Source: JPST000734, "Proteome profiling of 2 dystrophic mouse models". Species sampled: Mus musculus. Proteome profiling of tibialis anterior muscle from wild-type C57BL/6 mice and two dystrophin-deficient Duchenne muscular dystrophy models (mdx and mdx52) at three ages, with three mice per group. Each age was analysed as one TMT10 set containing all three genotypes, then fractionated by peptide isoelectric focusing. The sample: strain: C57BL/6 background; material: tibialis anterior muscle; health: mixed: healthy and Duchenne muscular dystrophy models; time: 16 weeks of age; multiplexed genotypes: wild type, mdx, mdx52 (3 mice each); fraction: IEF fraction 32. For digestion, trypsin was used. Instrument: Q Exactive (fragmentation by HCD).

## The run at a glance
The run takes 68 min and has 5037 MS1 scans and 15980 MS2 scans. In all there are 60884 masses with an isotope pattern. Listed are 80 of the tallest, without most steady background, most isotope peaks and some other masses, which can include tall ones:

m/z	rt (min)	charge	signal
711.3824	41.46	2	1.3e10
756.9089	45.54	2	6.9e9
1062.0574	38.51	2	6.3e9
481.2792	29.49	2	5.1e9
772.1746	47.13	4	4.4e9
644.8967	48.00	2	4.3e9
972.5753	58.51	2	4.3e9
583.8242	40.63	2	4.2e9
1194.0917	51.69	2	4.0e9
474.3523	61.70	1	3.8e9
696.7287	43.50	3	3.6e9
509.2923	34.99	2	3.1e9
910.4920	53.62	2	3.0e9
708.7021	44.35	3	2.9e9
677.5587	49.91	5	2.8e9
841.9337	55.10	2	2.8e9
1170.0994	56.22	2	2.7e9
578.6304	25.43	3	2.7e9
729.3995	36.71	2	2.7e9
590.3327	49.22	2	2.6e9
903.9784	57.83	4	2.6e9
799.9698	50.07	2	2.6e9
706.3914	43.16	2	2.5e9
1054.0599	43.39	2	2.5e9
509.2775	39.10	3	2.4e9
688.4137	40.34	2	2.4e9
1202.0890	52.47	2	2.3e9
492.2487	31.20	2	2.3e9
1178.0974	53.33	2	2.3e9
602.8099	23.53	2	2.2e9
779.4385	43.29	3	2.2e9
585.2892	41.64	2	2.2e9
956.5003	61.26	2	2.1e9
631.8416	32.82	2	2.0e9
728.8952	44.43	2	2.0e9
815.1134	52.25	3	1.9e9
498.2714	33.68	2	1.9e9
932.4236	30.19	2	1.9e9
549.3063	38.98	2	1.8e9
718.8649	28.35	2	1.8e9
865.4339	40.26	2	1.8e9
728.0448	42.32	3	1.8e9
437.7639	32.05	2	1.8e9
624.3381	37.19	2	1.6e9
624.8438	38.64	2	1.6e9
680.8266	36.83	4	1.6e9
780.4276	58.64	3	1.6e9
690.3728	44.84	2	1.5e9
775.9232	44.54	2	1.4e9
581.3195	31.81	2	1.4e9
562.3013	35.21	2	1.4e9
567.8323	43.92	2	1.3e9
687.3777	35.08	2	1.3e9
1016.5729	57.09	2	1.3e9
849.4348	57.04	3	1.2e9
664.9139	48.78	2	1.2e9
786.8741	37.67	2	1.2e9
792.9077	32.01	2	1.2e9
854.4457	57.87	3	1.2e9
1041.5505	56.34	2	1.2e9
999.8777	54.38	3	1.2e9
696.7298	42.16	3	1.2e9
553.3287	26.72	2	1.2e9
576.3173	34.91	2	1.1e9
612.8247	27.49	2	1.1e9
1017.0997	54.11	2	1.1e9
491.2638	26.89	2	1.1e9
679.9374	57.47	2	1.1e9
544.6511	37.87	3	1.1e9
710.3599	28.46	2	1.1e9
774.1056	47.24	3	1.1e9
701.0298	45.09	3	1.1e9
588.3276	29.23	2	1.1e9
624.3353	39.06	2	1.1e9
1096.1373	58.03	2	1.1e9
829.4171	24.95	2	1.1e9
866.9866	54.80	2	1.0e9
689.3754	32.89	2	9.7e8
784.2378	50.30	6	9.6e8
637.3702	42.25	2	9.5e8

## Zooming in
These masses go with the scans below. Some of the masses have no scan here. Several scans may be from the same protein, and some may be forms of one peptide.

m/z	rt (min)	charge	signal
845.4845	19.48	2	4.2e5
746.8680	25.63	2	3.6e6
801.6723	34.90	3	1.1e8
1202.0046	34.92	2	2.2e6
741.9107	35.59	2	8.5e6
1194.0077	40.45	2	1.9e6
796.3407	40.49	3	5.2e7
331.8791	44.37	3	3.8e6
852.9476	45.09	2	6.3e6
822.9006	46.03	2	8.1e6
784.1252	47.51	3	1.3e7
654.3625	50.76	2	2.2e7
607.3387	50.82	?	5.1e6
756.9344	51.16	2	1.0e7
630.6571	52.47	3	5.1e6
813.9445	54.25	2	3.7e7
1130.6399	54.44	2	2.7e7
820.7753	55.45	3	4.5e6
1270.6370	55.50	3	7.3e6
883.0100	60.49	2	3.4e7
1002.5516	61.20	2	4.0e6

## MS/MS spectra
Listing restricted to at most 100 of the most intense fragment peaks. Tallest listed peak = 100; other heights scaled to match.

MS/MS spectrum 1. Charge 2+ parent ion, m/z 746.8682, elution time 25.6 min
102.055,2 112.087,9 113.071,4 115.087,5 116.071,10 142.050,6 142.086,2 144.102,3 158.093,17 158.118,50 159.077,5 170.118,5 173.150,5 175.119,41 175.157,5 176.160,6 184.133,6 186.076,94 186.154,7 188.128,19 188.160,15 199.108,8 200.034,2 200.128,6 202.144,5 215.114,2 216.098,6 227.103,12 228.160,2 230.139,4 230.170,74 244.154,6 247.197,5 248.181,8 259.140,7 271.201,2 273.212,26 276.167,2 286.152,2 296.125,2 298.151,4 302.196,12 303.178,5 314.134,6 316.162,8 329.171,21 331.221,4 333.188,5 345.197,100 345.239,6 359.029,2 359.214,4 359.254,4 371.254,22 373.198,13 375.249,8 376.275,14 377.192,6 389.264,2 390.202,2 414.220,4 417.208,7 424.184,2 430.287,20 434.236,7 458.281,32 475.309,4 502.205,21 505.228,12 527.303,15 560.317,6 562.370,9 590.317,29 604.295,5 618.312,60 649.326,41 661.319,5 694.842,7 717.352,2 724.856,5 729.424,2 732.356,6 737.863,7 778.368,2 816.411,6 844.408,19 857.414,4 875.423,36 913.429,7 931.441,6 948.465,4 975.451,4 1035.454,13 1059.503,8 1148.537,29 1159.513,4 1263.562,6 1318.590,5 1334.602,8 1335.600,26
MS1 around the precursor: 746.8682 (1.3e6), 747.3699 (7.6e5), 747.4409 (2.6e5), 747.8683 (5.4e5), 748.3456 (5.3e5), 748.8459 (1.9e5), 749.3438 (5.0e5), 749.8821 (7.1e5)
Call: (tmt)-DLC(cam)PESQTGTR (99%)
From: Protein prune homolog 2 (Prune2, Q52KR3)
Ion assignments:
  175.119 y1
  276.167 y2
  333.188 y3
  434.236 y4
  649.326 y6
  778.368 y7
  875.423 y8
  1035.454 y9
  1148.537 y10
  345.197 b1
  458.281 b2
  618.312 b3
  844.408 b5
  931.441 b6
  1059.503 b7
  158.093 y1-NH3
  259.140 y2-NH3
  316.162 y3-NH3
  417.208 y4-NH3
  857.414 y8-H2O
  913.429 b6-H2O
  430.287 a2
  590.317 a3
  816.411 a5
  737.863 precursor-H2O++
  159.077 internal-TG
  199.108 internal-PE-CO
  216.098 internal-SQ
  227.103 internal-PE
  296.125 internal-PES-H2O
  314.134 internal-PES
  102.055 Imm-E
  112.087 Imm-R-NH3
  230.170 tag ion

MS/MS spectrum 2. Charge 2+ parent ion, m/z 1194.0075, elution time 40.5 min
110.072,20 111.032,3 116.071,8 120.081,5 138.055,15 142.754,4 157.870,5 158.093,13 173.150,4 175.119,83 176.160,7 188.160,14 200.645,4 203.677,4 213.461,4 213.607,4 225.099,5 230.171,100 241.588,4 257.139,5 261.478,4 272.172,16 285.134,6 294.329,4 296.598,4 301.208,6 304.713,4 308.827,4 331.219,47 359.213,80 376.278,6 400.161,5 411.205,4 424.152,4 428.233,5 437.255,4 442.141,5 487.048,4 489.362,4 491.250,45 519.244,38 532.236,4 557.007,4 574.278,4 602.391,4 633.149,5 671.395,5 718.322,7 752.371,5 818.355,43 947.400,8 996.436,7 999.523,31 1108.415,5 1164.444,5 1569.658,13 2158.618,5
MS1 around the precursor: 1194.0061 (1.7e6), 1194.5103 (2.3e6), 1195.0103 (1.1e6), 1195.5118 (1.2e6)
Call: (tmt)-EC(cam)PSDEC(cam)GAGVFMGSHFDR (99%)
From: Ubiquitin-ribosomal protein eS31 fusion protein (Rps27a, P62983)
Ion assignments:
  175.119 y1
  574.278 y4
  718.322 y6
  996.436 y8
  1569.658 y14
  359.213 b1
  519.244 b2
  818.355 b5
  947.400 b6
  1164.444 b8
  158.093 y1-NH3
  331.219 a1
  491.250 a2
  225.099 internal-SH
  257.139 internal-HF-CO
  285.134 internal-HF
  400.161 internal-HFD
  110.072 Imm-H
  120.081 Imm-F
  230.171 tag ion

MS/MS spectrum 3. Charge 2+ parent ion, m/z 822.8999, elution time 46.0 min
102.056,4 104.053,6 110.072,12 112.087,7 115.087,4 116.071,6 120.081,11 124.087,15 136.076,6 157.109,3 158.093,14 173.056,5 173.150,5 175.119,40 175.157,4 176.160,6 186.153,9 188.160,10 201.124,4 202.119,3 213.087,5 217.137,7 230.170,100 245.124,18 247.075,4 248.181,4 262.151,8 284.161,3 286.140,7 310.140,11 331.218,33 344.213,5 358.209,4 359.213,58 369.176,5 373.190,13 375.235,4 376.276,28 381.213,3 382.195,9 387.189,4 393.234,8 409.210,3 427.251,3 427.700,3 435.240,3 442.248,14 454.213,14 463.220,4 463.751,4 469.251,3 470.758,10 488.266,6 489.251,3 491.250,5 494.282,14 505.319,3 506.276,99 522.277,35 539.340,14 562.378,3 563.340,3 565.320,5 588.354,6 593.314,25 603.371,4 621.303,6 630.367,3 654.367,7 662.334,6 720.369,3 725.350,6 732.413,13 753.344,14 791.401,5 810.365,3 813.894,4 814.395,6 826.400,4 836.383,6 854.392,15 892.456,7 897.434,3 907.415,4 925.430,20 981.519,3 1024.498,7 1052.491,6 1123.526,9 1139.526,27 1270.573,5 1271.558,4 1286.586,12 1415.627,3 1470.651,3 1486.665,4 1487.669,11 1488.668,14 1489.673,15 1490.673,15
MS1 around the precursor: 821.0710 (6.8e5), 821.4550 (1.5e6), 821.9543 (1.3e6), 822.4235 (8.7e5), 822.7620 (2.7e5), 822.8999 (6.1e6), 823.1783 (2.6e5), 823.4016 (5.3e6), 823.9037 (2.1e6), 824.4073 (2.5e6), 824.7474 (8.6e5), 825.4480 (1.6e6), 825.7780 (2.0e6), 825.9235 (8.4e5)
Call: (tmt)-EYAC(cam)TAVDMISR (99%)
From: Glycerol-3-phosphate dehydrogenase, mitochondrial (Gpd2, Q64521)
Ion assignments:
  175.119 y1
  262.151 y2
  375.235 y3
  506.276 y4
  621.303 y5
  720.369 y6
  791.401 y7
  892.456 y8
  1052.491 y9
  1123.526 y10
  1286.586 y11
  359.213 b1
  522.277 b2
  593.314 b3
  753.344 b4
  854.392 b5
  925.430 b6
  1024.498 b7
  1139.526 b8
  1270.573 b9
  157.109 y1-H2O
  158.093 y1-NH3
  245.124 y2-NH3
  358.209 y3-NH3
  488.266 y4-H2O
  489.251 y4-NH3
  836.383 b5-H2O
  907.415 b6-H2O
  331.218 a1
  494.282 a2
  565.320 a3
  725.350 a4
  826.400 a5
  897.434 a6
  813.894 precursor-H2O++
  814.395 precursor-NH3++
  201.124 internal-IS
  247.075 internal-DM
  286.140 internal-AVD
  387.189 internal-TAVD
  102.056 Imm-E
  104.053 Imm-M
  112.087 Imm-R-NH3
  136.076 Imm-Y
  230.170 tag ion

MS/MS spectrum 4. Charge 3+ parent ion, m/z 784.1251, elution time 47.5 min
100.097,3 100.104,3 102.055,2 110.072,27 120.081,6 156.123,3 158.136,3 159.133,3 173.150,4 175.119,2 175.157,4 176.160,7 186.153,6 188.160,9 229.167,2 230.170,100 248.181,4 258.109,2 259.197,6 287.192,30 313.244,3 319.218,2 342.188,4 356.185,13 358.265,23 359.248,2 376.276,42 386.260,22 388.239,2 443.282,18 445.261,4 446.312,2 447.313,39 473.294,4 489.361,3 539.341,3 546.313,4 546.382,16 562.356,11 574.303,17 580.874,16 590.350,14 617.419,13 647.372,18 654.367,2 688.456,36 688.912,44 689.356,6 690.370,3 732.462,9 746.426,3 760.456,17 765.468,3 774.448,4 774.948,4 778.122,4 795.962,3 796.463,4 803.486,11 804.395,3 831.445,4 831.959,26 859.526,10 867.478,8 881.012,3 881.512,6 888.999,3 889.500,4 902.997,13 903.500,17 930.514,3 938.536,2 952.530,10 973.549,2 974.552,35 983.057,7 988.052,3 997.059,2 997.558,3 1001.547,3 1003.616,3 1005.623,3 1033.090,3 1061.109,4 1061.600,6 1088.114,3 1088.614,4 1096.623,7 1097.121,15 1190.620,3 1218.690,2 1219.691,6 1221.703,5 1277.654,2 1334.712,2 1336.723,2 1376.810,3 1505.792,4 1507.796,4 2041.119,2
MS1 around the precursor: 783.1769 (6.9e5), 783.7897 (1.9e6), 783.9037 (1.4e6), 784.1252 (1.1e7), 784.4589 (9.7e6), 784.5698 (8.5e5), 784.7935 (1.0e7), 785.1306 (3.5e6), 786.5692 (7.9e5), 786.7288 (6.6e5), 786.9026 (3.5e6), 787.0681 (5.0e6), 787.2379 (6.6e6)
Call: (tmt)-GVGFGLVDSEK(tmt)DAAVAK(tmt) (99%)
From: Calsequestrin-1 (Casq1, O09165)
Ion assignments:
  376.276 y1
  447.313 y2
  546.382 y3
  617.419 y4
  688.456 y5
  803.486 y6
  580.874 y7++
  1376.810 y9
  688.912 y9++
  746.426 y10++
  795.962 y11++
  881.012 y13++
  983.057 y15++
  287.192 b1
  386.260 b2
  443.282 b3
  590.350 b4
  647.372 b5
  760.456 b6
  859.526 b7
  974.552 b8
  1190.620 b10
  774.448 b11++
  831.959 b12++
  867.478 b13++
  902.997 b14++
  952.530 b15++
  988.052 b16++
  359.248 y1-NH3
  259.197 a1
  358.265 a2
  562.356 a4
  732.462 a6
  778.122 precursor-H2O+++
  258.109 internal-DAA
  473.294 internal-K(tmt)D
  102.055 Imm-E
  120.081 Imm-F
  230.170 tag ion
  774.948 b11++ iso1
  796.463 y11++ iso1
  881.512 y13++ iso1
  903.500 b14++ iso1

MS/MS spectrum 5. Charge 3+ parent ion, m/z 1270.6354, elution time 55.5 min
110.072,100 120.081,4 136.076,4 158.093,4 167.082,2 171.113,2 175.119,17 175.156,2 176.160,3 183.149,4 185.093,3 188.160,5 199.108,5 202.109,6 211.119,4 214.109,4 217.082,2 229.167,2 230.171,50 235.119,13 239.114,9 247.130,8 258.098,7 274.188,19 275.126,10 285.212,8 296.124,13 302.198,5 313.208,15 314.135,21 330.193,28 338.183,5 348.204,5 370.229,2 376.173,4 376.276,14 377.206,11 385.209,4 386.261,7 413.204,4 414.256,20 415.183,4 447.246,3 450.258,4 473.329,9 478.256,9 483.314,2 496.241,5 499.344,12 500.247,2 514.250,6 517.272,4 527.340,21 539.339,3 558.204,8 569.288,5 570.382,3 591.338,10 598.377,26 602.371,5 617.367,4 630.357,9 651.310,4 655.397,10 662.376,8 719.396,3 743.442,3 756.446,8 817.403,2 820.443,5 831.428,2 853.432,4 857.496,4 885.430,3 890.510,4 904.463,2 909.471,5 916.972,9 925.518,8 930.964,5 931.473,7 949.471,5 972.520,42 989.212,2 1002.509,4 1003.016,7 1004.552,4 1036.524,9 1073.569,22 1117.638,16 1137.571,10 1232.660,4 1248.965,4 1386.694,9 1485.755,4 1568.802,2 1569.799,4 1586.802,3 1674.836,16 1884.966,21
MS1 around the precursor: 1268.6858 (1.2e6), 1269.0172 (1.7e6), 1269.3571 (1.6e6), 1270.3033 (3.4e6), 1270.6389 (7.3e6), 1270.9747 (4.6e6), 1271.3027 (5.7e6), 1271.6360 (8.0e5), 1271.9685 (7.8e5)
Call: (tmt)-M(ox)TIAGTTDTPTDVTHHPIPSEEDINFILNEVR isolated at M+1 (99%)
From: Glycerol-3-phosphate dehydrogenase, mitochondrial (Gpd2, Q64521)
Ion assignments:
  175.119 y1
  274.188 y2
  517.272 y4
  630.357 y5
  743.442 y6
  890.510 y7
  1004.552 y8
  1117.638 y9
  1232.660 y10
  1674.836 y14
  1884.966 y16
  377.206 b1
  478.256 b2
  591.338 b3
  662.376 b4
  719.396 b5
  820.443 b6
  1036.524 b8
  1137.571 b9
  158.093 y1-NH3
  500.247 y4-NH3
  1002.509 y17-H2O++
  414.256 b2-CH4SO
  527.340 b3-CH4SO
  598.377 b4-CH4SO
  655.397 b5-CH4SO
  756.446 b6-CH4SO
  857.496 b7-CH4SO
  972.520 b8-CH4SO
  1073.569 b9-CH4SO
  1386.694 b12-CH4SO
  1485.755 b13-CH4SO
  885.430 b15-H2O++
  450.258 a2
  1248.965 precursor-CH4SO+++
  296.124 internal-DTP-H2O
  314.135 internal-DTP
  338.183 internal-VTH
  348.204 internal-HPI
  376.173 internal-THH
  413.204 internal-PTDV
  415.183 internal-TDTP
  514.250 internal-PTDVT
  558.204 internal-PSEED
  651.310 internal-PTDVTH
  110.072 Imm-H
  120.081 Imm-F
  230.171 tag ion
  1003.016 y17-H2O++ iso1

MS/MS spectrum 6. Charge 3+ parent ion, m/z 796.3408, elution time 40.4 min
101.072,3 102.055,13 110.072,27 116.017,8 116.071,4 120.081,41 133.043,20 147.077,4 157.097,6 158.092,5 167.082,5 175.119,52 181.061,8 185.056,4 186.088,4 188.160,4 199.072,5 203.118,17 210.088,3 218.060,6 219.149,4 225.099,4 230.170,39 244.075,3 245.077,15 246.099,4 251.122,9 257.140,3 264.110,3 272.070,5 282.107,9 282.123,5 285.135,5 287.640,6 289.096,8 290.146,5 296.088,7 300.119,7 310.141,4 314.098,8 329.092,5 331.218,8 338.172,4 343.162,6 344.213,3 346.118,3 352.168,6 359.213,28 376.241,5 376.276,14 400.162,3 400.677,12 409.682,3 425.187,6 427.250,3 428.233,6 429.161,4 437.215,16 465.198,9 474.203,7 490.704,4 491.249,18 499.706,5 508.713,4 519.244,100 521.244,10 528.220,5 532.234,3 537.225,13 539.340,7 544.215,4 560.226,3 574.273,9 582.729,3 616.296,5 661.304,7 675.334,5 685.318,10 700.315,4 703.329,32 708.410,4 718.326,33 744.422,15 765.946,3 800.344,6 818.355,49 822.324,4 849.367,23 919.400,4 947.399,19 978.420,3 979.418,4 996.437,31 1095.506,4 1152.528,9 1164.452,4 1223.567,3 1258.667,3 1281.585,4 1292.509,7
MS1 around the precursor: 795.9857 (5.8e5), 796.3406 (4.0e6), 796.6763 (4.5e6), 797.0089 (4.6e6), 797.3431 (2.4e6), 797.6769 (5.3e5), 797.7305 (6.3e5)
Same neutral mass as scan 2, at another charge and at about the same time. Recurring here: that scan's b2, b5, b6, b8, y1, y4, y6 and y8.
Call: (tmt)-EC(cam)PSDEC(cam)GAGVFMGSHFDR (99%)
From: Ubiquitin-ribosomal protein eS31 fusion protein (Rps27a, P62983)
Ion assignments:
  175.119 y1
  290.146 y2
  437.215 y3
  574.273 y4
  287.640 y4++
  661.304 y5
  718.326 y6
  849.367 y7
  425.187 y7++
  996.437 y8
  1095.506 y9
  1152.528 y10
  1223.567 y11
  359.213 b1
  519.244 b2
  616.296 b3
  703.329 b4
  818.355 b5
  947.399 b6
  1164.452 b8
  1292.509 b10
  158.092 y1-NH3
  700.315 y6-H2O
  978.420 y8-H2O
  979.418 y8-NH3
  685.318 b4-H2O
  800.344 b5-H2O
  331.218 a1
  491.249 a2
  675.334 a4
  919.400 a6
  157.097 internal-GV
  186.088 internal-GAG
  218.060 internal-C(cam)G
  225.099 internal-SH
  245.077 internal-DE
  257.140 internal-HF-CO
  282.107 internal-PSD-H2O
  285.135 internal-HF
  289.096 internal-C(cam)GA
  300.119 internal-PSD
  346.118 internal-C(cam)GAG
  400.162 internal-HFD
  429.161 internal-PSDE
  102.055 Imm-E
  110.072 Imm-H
  120.081 Imm-F
  133.043 Imm-C(cam)
  230.170 tag ion

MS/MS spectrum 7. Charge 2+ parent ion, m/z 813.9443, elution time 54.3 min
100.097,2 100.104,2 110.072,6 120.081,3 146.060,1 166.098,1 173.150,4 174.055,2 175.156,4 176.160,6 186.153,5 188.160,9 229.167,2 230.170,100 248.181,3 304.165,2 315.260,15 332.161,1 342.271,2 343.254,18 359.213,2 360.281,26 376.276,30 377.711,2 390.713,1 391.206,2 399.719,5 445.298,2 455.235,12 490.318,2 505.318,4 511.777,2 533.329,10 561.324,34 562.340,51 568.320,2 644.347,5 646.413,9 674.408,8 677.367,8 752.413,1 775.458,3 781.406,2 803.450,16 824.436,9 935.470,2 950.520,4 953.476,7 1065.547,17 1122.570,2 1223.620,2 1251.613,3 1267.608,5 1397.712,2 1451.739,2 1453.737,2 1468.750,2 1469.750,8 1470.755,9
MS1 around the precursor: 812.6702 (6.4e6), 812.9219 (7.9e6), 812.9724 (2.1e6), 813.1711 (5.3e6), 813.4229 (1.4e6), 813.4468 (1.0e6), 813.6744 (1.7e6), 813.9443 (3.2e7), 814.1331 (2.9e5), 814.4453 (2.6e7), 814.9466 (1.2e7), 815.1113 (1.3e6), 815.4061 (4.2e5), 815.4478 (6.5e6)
Call: (tmt)-LW(diox)IEFDGEK(tmt) (90%)
From: E3 ubiquitin-protein ligase NEDD4 (Nedd4, P46935)
Ion assignments:
  376.276 y1
  505.318 y2
  562.340 y3
  677.367 y4
  824.436 y5
  953.476 y6
  343.254 b1
  561.324 b2
  674.408 b3
  803.450 b4
  950.520 b5
  1065.547 b6
  1122.570 b7
  1251.613 b8
  935.470 y6-H2O
  1267.608 y8-NH3
  315.260 a1
  533.329 a2
  646.413 a3
  775.458 a4
  1223.620 a8
  304.165 internal-W(diox)I-CO
  332.161 internal-W(diox)I
  120.081 Imm-F
  230.170 tag ion

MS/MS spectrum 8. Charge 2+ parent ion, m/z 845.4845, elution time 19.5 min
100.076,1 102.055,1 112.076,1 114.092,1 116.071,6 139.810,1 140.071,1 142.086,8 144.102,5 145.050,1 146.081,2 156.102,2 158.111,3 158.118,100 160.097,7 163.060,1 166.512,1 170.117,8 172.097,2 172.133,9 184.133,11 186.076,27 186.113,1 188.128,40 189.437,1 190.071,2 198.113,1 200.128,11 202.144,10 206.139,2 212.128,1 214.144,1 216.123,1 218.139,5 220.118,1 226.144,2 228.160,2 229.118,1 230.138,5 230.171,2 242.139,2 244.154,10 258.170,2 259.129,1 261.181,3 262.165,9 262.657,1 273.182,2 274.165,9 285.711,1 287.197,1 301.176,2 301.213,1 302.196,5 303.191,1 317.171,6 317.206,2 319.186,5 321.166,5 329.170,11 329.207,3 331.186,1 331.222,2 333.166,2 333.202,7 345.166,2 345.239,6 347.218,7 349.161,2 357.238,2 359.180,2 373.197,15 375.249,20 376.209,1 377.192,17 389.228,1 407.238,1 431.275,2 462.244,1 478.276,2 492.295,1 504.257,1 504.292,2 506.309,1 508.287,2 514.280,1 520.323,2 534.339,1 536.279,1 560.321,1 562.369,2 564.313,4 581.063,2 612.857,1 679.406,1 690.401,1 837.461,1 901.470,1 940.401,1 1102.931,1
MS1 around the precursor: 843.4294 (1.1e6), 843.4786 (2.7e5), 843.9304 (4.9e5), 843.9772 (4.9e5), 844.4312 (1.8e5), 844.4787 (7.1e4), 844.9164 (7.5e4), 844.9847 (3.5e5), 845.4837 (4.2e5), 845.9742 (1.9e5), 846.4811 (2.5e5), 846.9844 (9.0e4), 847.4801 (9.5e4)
Call: unassigned

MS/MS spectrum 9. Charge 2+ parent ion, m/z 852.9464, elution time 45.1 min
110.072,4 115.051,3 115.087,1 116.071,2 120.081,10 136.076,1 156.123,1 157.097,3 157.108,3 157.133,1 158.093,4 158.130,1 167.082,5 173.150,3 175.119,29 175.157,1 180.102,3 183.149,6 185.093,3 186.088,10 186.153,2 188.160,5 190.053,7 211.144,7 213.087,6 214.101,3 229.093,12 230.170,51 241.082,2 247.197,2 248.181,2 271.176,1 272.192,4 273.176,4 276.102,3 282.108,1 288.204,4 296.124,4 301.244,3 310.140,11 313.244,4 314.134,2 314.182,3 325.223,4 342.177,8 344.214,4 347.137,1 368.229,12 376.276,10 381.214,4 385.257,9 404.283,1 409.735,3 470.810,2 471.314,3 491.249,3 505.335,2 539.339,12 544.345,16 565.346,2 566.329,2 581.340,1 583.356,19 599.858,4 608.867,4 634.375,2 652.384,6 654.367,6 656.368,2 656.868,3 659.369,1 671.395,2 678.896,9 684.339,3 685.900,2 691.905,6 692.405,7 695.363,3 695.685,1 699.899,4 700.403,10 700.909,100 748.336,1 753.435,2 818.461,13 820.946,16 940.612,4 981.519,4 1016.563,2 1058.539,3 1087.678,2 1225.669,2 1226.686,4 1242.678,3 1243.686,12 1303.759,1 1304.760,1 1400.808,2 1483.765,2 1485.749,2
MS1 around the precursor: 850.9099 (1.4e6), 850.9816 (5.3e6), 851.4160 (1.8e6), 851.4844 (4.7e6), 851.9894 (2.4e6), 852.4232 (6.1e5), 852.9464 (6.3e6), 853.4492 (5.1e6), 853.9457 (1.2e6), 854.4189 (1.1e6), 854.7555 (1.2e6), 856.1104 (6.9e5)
Call: (ac)-M(ox)DPSEFK(tmt)PTPLR (99%)
From: DNA repair protein SWI5 homolog (Swi5, A0A0A0MQ99)
Ion assignments:
  175.119 y1
  288.204 y2
  385.257 y3
  583.356 y5
  940.612 y6
  470.810 y6++
  1087.678 y7
  544.345 y7++
  608.867 y8++
  1303.759 y9
  652.384 y9++
  1400.808 y10
  700.909 y10++
  190.053 b1
  157.108 y1-H2O
  158.093 y1-NH3
  271.176 y2-NH3
  368.229 y3-NH3
  565.346 y5-H2O
  566.329 y5-NH3
  599.858 y8-H2O++
  691.905 y10-H2O++
  241.082 b2-CH4SO
  1058.539 b7-CH4SO
  820.946 precursor-CH4SO++
  157.097 internal-PS-CO
  167.082 internal-PS-H2O
  183.149 internal-PL-CO
  185.093 internal-PS
  211.144 internal-PL
  213.087 internal-DP
  296.124 internal-PSE-H2O
  314.134 internal-PSE
  505.335 internal-FK(tmt)
  634.375 internal-EFK(tmt)
  818.461 internal-PSEFK(tmt)
  120.081 Imm-F
  230.170 tag ion
  692.405 y10-H2O++ iso1
  1304.760 y9 iso1

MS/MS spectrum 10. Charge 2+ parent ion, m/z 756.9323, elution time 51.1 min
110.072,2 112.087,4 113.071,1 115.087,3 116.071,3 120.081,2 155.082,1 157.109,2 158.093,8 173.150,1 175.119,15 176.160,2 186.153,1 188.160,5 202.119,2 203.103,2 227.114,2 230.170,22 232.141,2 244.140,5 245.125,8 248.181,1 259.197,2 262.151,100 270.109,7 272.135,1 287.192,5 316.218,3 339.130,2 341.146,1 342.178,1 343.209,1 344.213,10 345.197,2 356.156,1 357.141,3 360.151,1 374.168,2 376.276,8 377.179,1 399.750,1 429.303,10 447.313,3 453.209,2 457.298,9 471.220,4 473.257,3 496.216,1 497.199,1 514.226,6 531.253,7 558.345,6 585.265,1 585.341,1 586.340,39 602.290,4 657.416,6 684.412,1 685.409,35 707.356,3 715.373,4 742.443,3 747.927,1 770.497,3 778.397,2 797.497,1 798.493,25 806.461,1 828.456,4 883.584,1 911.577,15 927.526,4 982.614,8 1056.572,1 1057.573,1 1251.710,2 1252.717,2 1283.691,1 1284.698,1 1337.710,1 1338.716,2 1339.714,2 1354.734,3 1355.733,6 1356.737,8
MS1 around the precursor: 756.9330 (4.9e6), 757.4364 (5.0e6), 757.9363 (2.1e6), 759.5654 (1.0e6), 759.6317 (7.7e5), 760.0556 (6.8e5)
Call: (tmt)-GGLEVILAPGDSR (99%)
From: Hemicentin-2 (Hmcn2, A2AJ76)
Ion assignments:
  175.119 y1
  262.151 y2
  377.179 y3
  531.253 y5
  602.290 y6
  715.373 y7
  828.456 y8
  927.526 y9
  1056.572 y10
  287.192 b1
  344.213 b2
  457.298 b3
  586.340 b4
  685.409 b5
  798.493 b6
  911.577 b7
  982.614 b8
  1251.710 b11
  157.109 y1-H2O
  158.093 y1-NH3
  244.140 y2-H2O
  245.125 y2-NH3
  360.151 y3-NH3
  514.226 y5-NH3
  585.265 y6-NH3
  259.197 a1
  316.218 a2
  429.303 a3
  558.345 a4
  657.416 a5
  770.497 a6
  883.584 a7
  747.927 precursor-H2O++
  155.082 internal-PG
  270.109 internal-PGD
  341.146 internal-APGD
  357.141 internal-PGDS
  112.087 Imm-R-NH3
  230.170 tag ion
  1057.573 y10 iso1
  1252.717 b11 iso1

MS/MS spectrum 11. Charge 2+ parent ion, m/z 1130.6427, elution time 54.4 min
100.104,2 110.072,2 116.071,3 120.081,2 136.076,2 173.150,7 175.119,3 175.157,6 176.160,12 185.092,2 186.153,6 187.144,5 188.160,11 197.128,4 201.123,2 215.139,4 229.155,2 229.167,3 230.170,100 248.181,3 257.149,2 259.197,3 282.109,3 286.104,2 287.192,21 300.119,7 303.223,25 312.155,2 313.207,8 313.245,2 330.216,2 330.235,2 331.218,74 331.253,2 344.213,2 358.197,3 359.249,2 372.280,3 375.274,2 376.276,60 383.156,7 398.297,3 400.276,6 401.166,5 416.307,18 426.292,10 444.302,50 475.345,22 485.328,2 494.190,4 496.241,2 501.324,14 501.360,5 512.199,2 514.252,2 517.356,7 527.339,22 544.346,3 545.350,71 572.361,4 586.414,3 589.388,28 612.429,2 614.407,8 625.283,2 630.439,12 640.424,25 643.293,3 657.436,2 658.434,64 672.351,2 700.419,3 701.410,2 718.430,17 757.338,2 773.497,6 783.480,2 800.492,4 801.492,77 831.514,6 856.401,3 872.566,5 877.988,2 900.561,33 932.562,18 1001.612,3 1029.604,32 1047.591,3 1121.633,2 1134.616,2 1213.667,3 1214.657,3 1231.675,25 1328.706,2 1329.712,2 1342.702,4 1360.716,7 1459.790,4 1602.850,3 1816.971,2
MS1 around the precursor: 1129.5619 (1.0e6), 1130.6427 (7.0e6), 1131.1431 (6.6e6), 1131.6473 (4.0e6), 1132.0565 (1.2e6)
Call: (tmt)-TITLE(me)VEPSDTIENVK(tmt) (90%)
From: Ubiquitin-ribosomal protein eS31 fusion protein (Rps27a, P62983) (or a close relative)
Ion assignments:
  376.276 y1
  475.345 y2
  589.388 y3
  718.430 y4
  831.514 y5
  932.562 y6
  1047.591 y7
  1134.616 y8
  1231.675 y9
  1360.716 y10
  1459.790 y11
  1602.850 y12
  1816.971 y14
  331.218 b1
  444.302 b2
  545.350 b3
  658.434 b4
  801.492 b5
  900.561 b6
  1029.604 b7
  1328.706 b10
  359.249 y1-NH3
  572.361 y3-NH3
  700.419 y4-H2O
  701.410 y4-NH3
  1214.657 y9-NH3
  1342.702 y10-H2O
  672.351 y10-NH3++
  426.292 b2-H2O
  527.339 b3-H2O
  640.424 b4-H2O
  783.480 b5-H2O
  303.223 a1
  416.307 a2
  517.356 a3
  630.439 a4
  773.497 a5
  872.566 a6
  1001.612 a7
  1121.633 precursor-H2O++
  185.092 internal-PS
  187.144 internal-IT-CO
  197.128 internal-IT-H2O
  215.139 internal-IT
  229.155 internal-LE(me)-CO
  257.149 internal-LE(me)
  282.109 internal-PSD-H2O
  300.119 internal-PSD
  358.197 internal-TLE(me)
  401.166 internal-PSDT
  514.252 internal-PSDTI
  643.293 internal-PSDTIE
  230.170 tag ion
  1329.712 b10 iso1

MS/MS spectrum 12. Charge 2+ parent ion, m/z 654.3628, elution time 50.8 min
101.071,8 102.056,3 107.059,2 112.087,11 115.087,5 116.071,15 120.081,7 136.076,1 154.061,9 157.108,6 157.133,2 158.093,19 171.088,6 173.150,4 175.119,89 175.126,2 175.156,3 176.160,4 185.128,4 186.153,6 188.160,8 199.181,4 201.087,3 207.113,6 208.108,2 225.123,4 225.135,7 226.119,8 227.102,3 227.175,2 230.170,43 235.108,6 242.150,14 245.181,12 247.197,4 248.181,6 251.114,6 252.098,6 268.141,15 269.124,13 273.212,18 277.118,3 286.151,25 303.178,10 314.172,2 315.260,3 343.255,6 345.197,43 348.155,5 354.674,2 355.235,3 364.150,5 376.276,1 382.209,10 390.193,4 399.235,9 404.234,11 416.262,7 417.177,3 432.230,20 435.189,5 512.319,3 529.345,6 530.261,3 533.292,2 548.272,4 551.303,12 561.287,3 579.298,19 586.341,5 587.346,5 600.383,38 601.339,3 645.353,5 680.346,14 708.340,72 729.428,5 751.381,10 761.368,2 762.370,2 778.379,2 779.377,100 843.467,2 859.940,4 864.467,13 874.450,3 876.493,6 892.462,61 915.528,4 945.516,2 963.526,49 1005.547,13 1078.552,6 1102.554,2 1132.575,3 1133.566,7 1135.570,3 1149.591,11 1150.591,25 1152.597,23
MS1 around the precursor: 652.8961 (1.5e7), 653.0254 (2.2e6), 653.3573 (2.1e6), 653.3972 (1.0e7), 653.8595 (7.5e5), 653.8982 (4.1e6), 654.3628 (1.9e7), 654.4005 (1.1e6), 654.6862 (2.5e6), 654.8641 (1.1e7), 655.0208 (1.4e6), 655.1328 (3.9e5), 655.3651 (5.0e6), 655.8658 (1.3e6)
Call: (tmt)-DSFEALLQR (99%)
From: Protein transport protein Sec31B (Sec31b, Q3TZ89)
Ion assignments:
  175.119 y1
  303.178 y2
  416.262 y3
  529.345 y4
  600.383 y5
  729.428 y6
  876.493 y7
  963.526 y8
  345.197 b1
  432.230 b2
  579.298 b3
  708.340 b4
  779.377 b5
  892.462 b6
  1005.547 b7
  157.108 y1-H2O
  158.093 y1-NH3
  286.151 y2-NH3
  399.235 y3-NH3
  512.319 y4-NH3
  945.516 y8-H2O
  561.287 b3-H2O
  761.368 b5-H2O
  874.450 b6-H2O
  404.234 a2
  551.303 a3
  680.346 a4
  751.381 a5
  864.467 a6
  645.353 precursor-H2O++
  157.133 internal-AL-CO
  185.128 internal-AL
  199.181 internal-LL-CO
  201.087 internal-EA
  207.113 internal-SF-CO
  227.175 internal-LL
  235.108 internal-SF
  242.150 internal-LQ
  277.118 internal-FE
  314.172 internal-EAL
  348.155 internal-FEA
  355.235 internal-LLQ
  364.150 internal-SFE
  435.189 internal-SFEA
  101.071 Imm-Q
  102.056 Imm-E
  112.087 Imm-R-NH3
  120.081 Imm-F
  230.170 tag ion

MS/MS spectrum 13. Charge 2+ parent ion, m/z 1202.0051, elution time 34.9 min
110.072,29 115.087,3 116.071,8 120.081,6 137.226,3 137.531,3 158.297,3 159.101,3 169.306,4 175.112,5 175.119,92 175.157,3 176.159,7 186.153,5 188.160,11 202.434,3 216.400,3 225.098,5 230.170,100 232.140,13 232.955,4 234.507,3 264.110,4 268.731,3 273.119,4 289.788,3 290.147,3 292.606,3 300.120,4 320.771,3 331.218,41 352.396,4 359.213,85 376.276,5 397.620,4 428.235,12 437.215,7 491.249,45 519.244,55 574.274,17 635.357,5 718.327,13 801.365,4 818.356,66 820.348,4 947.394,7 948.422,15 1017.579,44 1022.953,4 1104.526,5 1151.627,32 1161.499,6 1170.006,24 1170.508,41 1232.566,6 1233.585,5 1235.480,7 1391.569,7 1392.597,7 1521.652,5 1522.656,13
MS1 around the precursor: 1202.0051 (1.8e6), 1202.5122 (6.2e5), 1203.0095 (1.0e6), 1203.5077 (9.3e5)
Relative to scan 6, the neutral mass is about 16.00 Da heavier. Recurring here: scan 6's b2, b5, b6, y1, y2, y3, y4 and y6.
Call: (tmt)-EC(cam)PSDEC(cam)GAGVFM(ox)GSHFDR (99%)
From: Ubiquitin-ribosomal protein eS31 fusion protein (Rps27a, P62983)
Ion assignments:
  175.119 y1
  290.147 y2
  437.215 y3
  574.274 y4
  718.327 y6
  359.213 b1
  519.244 b2
  818.356 b5
  947.394 b6
  1235.480 b9
  1391.569 b11
  273.119 y2-NH3
  801.365 y7-CH4SO
  1104.526 y10-CH4SO
  1521.652 y14-CH4SO
  331.218 a1
  491.249 a2
  1170.006 precursor-CH4SO++
  225.098 internal-SH
  300.120 internal-PSD
  110.072 Imm-H
  120.081 Imm-F
  230.170 tag ion
  1170.508 precursor-CH4SO++ iso1

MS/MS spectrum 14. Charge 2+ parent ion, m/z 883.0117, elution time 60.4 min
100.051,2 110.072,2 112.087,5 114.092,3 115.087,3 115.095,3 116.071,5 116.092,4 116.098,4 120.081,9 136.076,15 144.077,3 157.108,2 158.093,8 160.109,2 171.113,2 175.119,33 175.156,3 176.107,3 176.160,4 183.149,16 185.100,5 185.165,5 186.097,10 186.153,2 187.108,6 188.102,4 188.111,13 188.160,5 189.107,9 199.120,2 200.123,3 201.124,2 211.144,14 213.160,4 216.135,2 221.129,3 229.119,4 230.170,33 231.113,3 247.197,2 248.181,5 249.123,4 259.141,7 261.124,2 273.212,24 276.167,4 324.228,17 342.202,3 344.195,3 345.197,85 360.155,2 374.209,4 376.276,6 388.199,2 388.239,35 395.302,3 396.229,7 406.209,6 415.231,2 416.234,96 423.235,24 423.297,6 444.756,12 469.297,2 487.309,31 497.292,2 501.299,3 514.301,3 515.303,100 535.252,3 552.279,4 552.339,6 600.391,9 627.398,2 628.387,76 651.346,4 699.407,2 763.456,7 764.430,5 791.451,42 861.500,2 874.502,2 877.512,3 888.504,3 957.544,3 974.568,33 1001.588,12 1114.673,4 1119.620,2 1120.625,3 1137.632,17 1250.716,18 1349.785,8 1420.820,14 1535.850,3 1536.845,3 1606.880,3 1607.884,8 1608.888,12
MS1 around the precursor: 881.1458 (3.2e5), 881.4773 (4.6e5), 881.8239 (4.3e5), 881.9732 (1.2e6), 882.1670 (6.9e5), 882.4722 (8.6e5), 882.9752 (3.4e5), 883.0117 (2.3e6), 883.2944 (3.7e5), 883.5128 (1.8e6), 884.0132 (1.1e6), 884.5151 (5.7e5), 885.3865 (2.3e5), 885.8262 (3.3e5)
Call: (tmt)-DAVIYPILVEFTR (99%)
From: Hypoxia up-regulated protein 1 (Hyou1, Q9JKR6)
Ion assignments:
  175.119 y1
  276.167 y2
  423.235 y3
  552.279 y4
  651.346 y5
  764.430 y6
  877.512 y7
  974.568 y8
  1137.632 y9
  1250.716 y10
  1349.785 y11
  1420.820 y12
  345.197 b1
  416.234 b2
  515.303 b3
  628.387 b4
  791.451 b5
  888.504 b6
  1001.588 b7
  1114.673 b8
  157.108 y1-H2O
  158.093 y1-NH3
  259.141 y2-NH3
  406.209 y3-NH3
  535.252 y4-NH3
  374.209 y6-NH3++
  957.544 y8-NH3
  1119.620 y9-H2O
  497.292 b3-H2O
  388.239 a2
  487.309 a3
  600.391 a4
  763.456 a5
  874.502 precursor-NH3++
  171.113 internal-AV
  183.149 internal-PI-CO
  185.165 internal-VI-CO
  201.124 internal-VE-CO
  211.144 internal-PI
  213.160 internal-VI
  221.129 internal-FT-CO
  229.119 internal-VE
  231.113 internal-FT-H2O
  249.123 internal-FT
  261.124 internal-YP
  324.228 internal-PIL
  342.202 internal-LVE
  423.297 internal-PILV
  552.339 internal-PILVE
  699.407 internal-PILVEF
  112.087 Imm-R-NH3
  120.081 Imm-F
  136.076 Imm-Y
  230.170 tag ion
  1120.625 y9-H2O iso1

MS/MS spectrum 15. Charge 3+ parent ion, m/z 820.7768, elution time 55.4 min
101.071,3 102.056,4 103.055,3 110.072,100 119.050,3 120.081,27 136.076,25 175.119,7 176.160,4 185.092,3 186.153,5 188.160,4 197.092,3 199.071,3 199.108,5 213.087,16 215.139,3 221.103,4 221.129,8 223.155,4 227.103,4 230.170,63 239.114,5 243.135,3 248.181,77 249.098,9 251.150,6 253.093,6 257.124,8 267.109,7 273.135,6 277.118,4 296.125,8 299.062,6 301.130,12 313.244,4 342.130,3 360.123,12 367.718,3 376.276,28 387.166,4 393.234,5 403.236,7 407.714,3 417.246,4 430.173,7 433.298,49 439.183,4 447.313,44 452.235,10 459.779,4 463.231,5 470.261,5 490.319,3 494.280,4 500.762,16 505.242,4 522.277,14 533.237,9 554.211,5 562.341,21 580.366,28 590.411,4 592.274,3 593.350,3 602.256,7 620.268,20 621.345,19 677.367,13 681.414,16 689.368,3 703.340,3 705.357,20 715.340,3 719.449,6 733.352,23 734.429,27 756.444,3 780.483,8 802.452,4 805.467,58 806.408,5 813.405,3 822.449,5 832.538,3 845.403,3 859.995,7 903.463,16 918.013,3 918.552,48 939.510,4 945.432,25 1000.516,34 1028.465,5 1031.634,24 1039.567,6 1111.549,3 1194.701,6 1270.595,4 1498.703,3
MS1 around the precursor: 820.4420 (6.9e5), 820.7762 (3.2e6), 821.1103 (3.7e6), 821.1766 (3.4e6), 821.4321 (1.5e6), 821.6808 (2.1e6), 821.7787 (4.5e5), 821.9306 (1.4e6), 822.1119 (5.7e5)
Call: (tmt)-YEVLALLYHEPPEDDK(tmt)A (99%)
From: Calsequestrin-1 (Casq1, O09165)
Ion assignments:
  447.313 y2
  562.341 y3
  677.367 y4
  806.408 y5
  903.463 y6
  452.235 y6++
  1000.516 y7
  500.762 y7++
  715.340 y10++
  393.234 b1
  522.277 b2
  621.345 b3
  734.429 b4
  805.467 b5
  918.552 b6
  1031.634 b7
  1194.701 b8
  1111.549 y8-H2O
  494.280 a2
  593.350 a3
  199.108 internal-EP-CO
  227.103 internal-EP
  239.114 internal-HE-CO
  249.098 internal-HE-H2O
  267.109 internal-HE
  273.135 internal-YH-CO
  301.130 internal-YH
  342.130 internal-PED
  430.173 internal-YHE
  439.183 internal-PPED
  554.211 internal-PPEDD
  102.056 Imm-E
  110.072 Imm-H
  136.076 Imm-Y
  230.170 tag ion

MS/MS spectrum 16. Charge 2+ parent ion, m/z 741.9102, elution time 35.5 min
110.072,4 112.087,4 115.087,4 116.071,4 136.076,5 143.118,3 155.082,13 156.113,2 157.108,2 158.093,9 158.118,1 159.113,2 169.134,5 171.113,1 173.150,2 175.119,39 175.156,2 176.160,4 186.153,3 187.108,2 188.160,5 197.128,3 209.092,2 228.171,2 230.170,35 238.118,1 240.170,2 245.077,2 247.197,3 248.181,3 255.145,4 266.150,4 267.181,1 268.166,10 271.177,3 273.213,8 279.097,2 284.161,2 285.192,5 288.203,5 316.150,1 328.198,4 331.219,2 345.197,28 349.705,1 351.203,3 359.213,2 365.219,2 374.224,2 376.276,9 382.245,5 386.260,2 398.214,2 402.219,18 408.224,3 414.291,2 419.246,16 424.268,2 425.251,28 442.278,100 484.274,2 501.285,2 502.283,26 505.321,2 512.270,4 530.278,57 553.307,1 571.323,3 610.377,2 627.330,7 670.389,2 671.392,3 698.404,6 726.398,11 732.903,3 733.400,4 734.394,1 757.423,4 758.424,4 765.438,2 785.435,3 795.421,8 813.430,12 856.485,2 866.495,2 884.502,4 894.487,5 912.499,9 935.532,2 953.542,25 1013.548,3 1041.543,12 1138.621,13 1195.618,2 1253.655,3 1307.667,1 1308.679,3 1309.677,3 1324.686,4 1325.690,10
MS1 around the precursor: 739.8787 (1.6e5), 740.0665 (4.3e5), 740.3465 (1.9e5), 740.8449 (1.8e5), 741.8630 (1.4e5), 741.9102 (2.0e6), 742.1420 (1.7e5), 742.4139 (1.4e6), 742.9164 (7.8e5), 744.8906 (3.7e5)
Call: (tmt)-DGQPVSVEPGLR (99%)
From: Hemicentin-2 (Hmcn2, A2AJ76)
Ion assignments:
  175.119 y1
  288.203 y2
  442.278 y4
  571.323 y5
  670.389 y6
  757.423 y7
  856.485 y8
  953.542 y9
  1138.621 y11
  345.197 b1
  402.219 b2
  530.278 b3
  627.330 b4
  726.398 b5
  813.430 b6
  912.499 b7
  1041.543 b8
  1195.618 b10
  157.108 y1-H2O
  158.093 y1-NH3
  271.177 y2-NH3
  328.198 y3-NH3
  424.268 y4-H2O
  425.251 y4-NH3
  553.307 y5-H2O
  935.532 y9-H2O
  512.270 b3-H2O
  795.421 b6-H2O
  894.487 b7-H2O
  374.224 a2
  502.283 a3
  698.404 a5
  785.435 a6
  884.502 a7
  1013.548 a8
  732.903 precursor-H2O++
  733.400 precursor-NH3++
  143.118 internal-GL-CO
  155.082 internal-PG
  159.113 internal-VS-CO
  169.134 internal-PV-CO
  171.113 internal-GL
  187.108 internal-VS
  197.128 internal-PV
  266.150 internal-PVS-H2O
  268.166 internal-PGL
  284.161 internal-PVS
  316.150 internal-SVE
  112.087 Imm-R-NH3
  230.170 tag ion

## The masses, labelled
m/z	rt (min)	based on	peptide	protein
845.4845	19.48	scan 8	unknown	-
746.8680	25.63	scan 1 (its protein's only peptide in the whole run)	(tmt)-DLC(cam)PESQTGTR	Prune2 (rests on one peptide)
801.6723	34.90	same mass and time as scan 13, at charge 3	(tmt)-EC(cam)PSDEC(cam)GAGVFM(ox)GSHFDR	Rps27a
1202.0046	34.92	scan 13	(tmt)-EC(cam)PSDEC(cam)GAGVFM(ox)GSHFDR	Rps27a
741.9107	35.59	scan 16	(tmt)-DGQPVSVEPGLR	Hmcn2
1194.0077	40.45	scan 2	(tmt)-EC(cam)PSDEC(cam)GAGVFMGSHFDR	Rps27a
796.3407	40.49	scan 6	(tmt)-EC(cam)PSDEC(cam)GAGVFMGSHFDR	Rps27a
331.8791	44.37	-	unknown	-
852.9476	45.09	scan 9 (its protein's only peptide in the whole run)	(ac)-M(ox)DPSEFK(tmt)PTPLR	Swi5 (rests on one peptide)
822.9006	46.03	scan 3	(tmt)-EYAC(cam)TAVDMISR	Gpd2
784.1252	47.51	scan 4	(tmt)-GVGFGLVDSEK(tmt)DAAVAK(tmt)	Casq1
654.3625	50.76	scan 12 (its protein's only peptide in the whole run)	(tmt)-DSFEALLQR	Sec31b (rests on one peptide)
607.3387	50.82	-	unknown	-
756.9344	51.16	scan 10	(tmt)-GGLEVILAPGDSR	Hmcn2
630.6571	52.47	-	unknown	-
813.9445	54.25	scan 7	(tmt)-LW(diox)IEFDGEK(tmt)	Nedd4
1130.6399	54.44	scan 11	(tmt)-TITLE(me)VEPSDTIENVK(tmt)	Rps27a (or a close relative)
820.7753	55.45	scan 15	(tmt)-YEVLALLYHEPPEDDK(tmt)A	Casq1
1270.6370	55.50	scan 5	(tmt)-M(ox)TIAGTTDTPTDVTHHPIPSEEDINFILNEVR isolated at M+1	Gpd2
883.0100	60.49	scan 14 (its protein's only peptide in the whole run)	(tmt)-DAVIYPILVEFTR	Hyou1 (rests on one peptide)
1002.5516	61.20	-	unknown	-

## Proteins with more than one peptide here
- Scans 2, 6, 11 and 13: 2 peptides of Ubiquitin-ribosomal protein eS31 fusion protein (Rps27a, P62983). These scans cover residues 12-27 and 120-138 of its 156 residues. 1 of the peptides could also come from a close relative.
- Scans 3 and 5: 2 peptides of Glycerol-3-phosphate dehydrogenase, mitochondrial (Gpd2, Q64521). These scans cover residues 349-380 and 543-554 of its 727 residues.
- Scans 4 and 15: 2 peptides of Calsequestrin-1 (Casq1, O09165). These scans cover residues 64-80 and 103-119 of its 405 residues.
- Scans 10 and 16: 2 peptides of Hemicentin-2 (Hmcn2, A2AJ76). These scans cover residues 735-747 and 2329-2340 of its 5100 residues.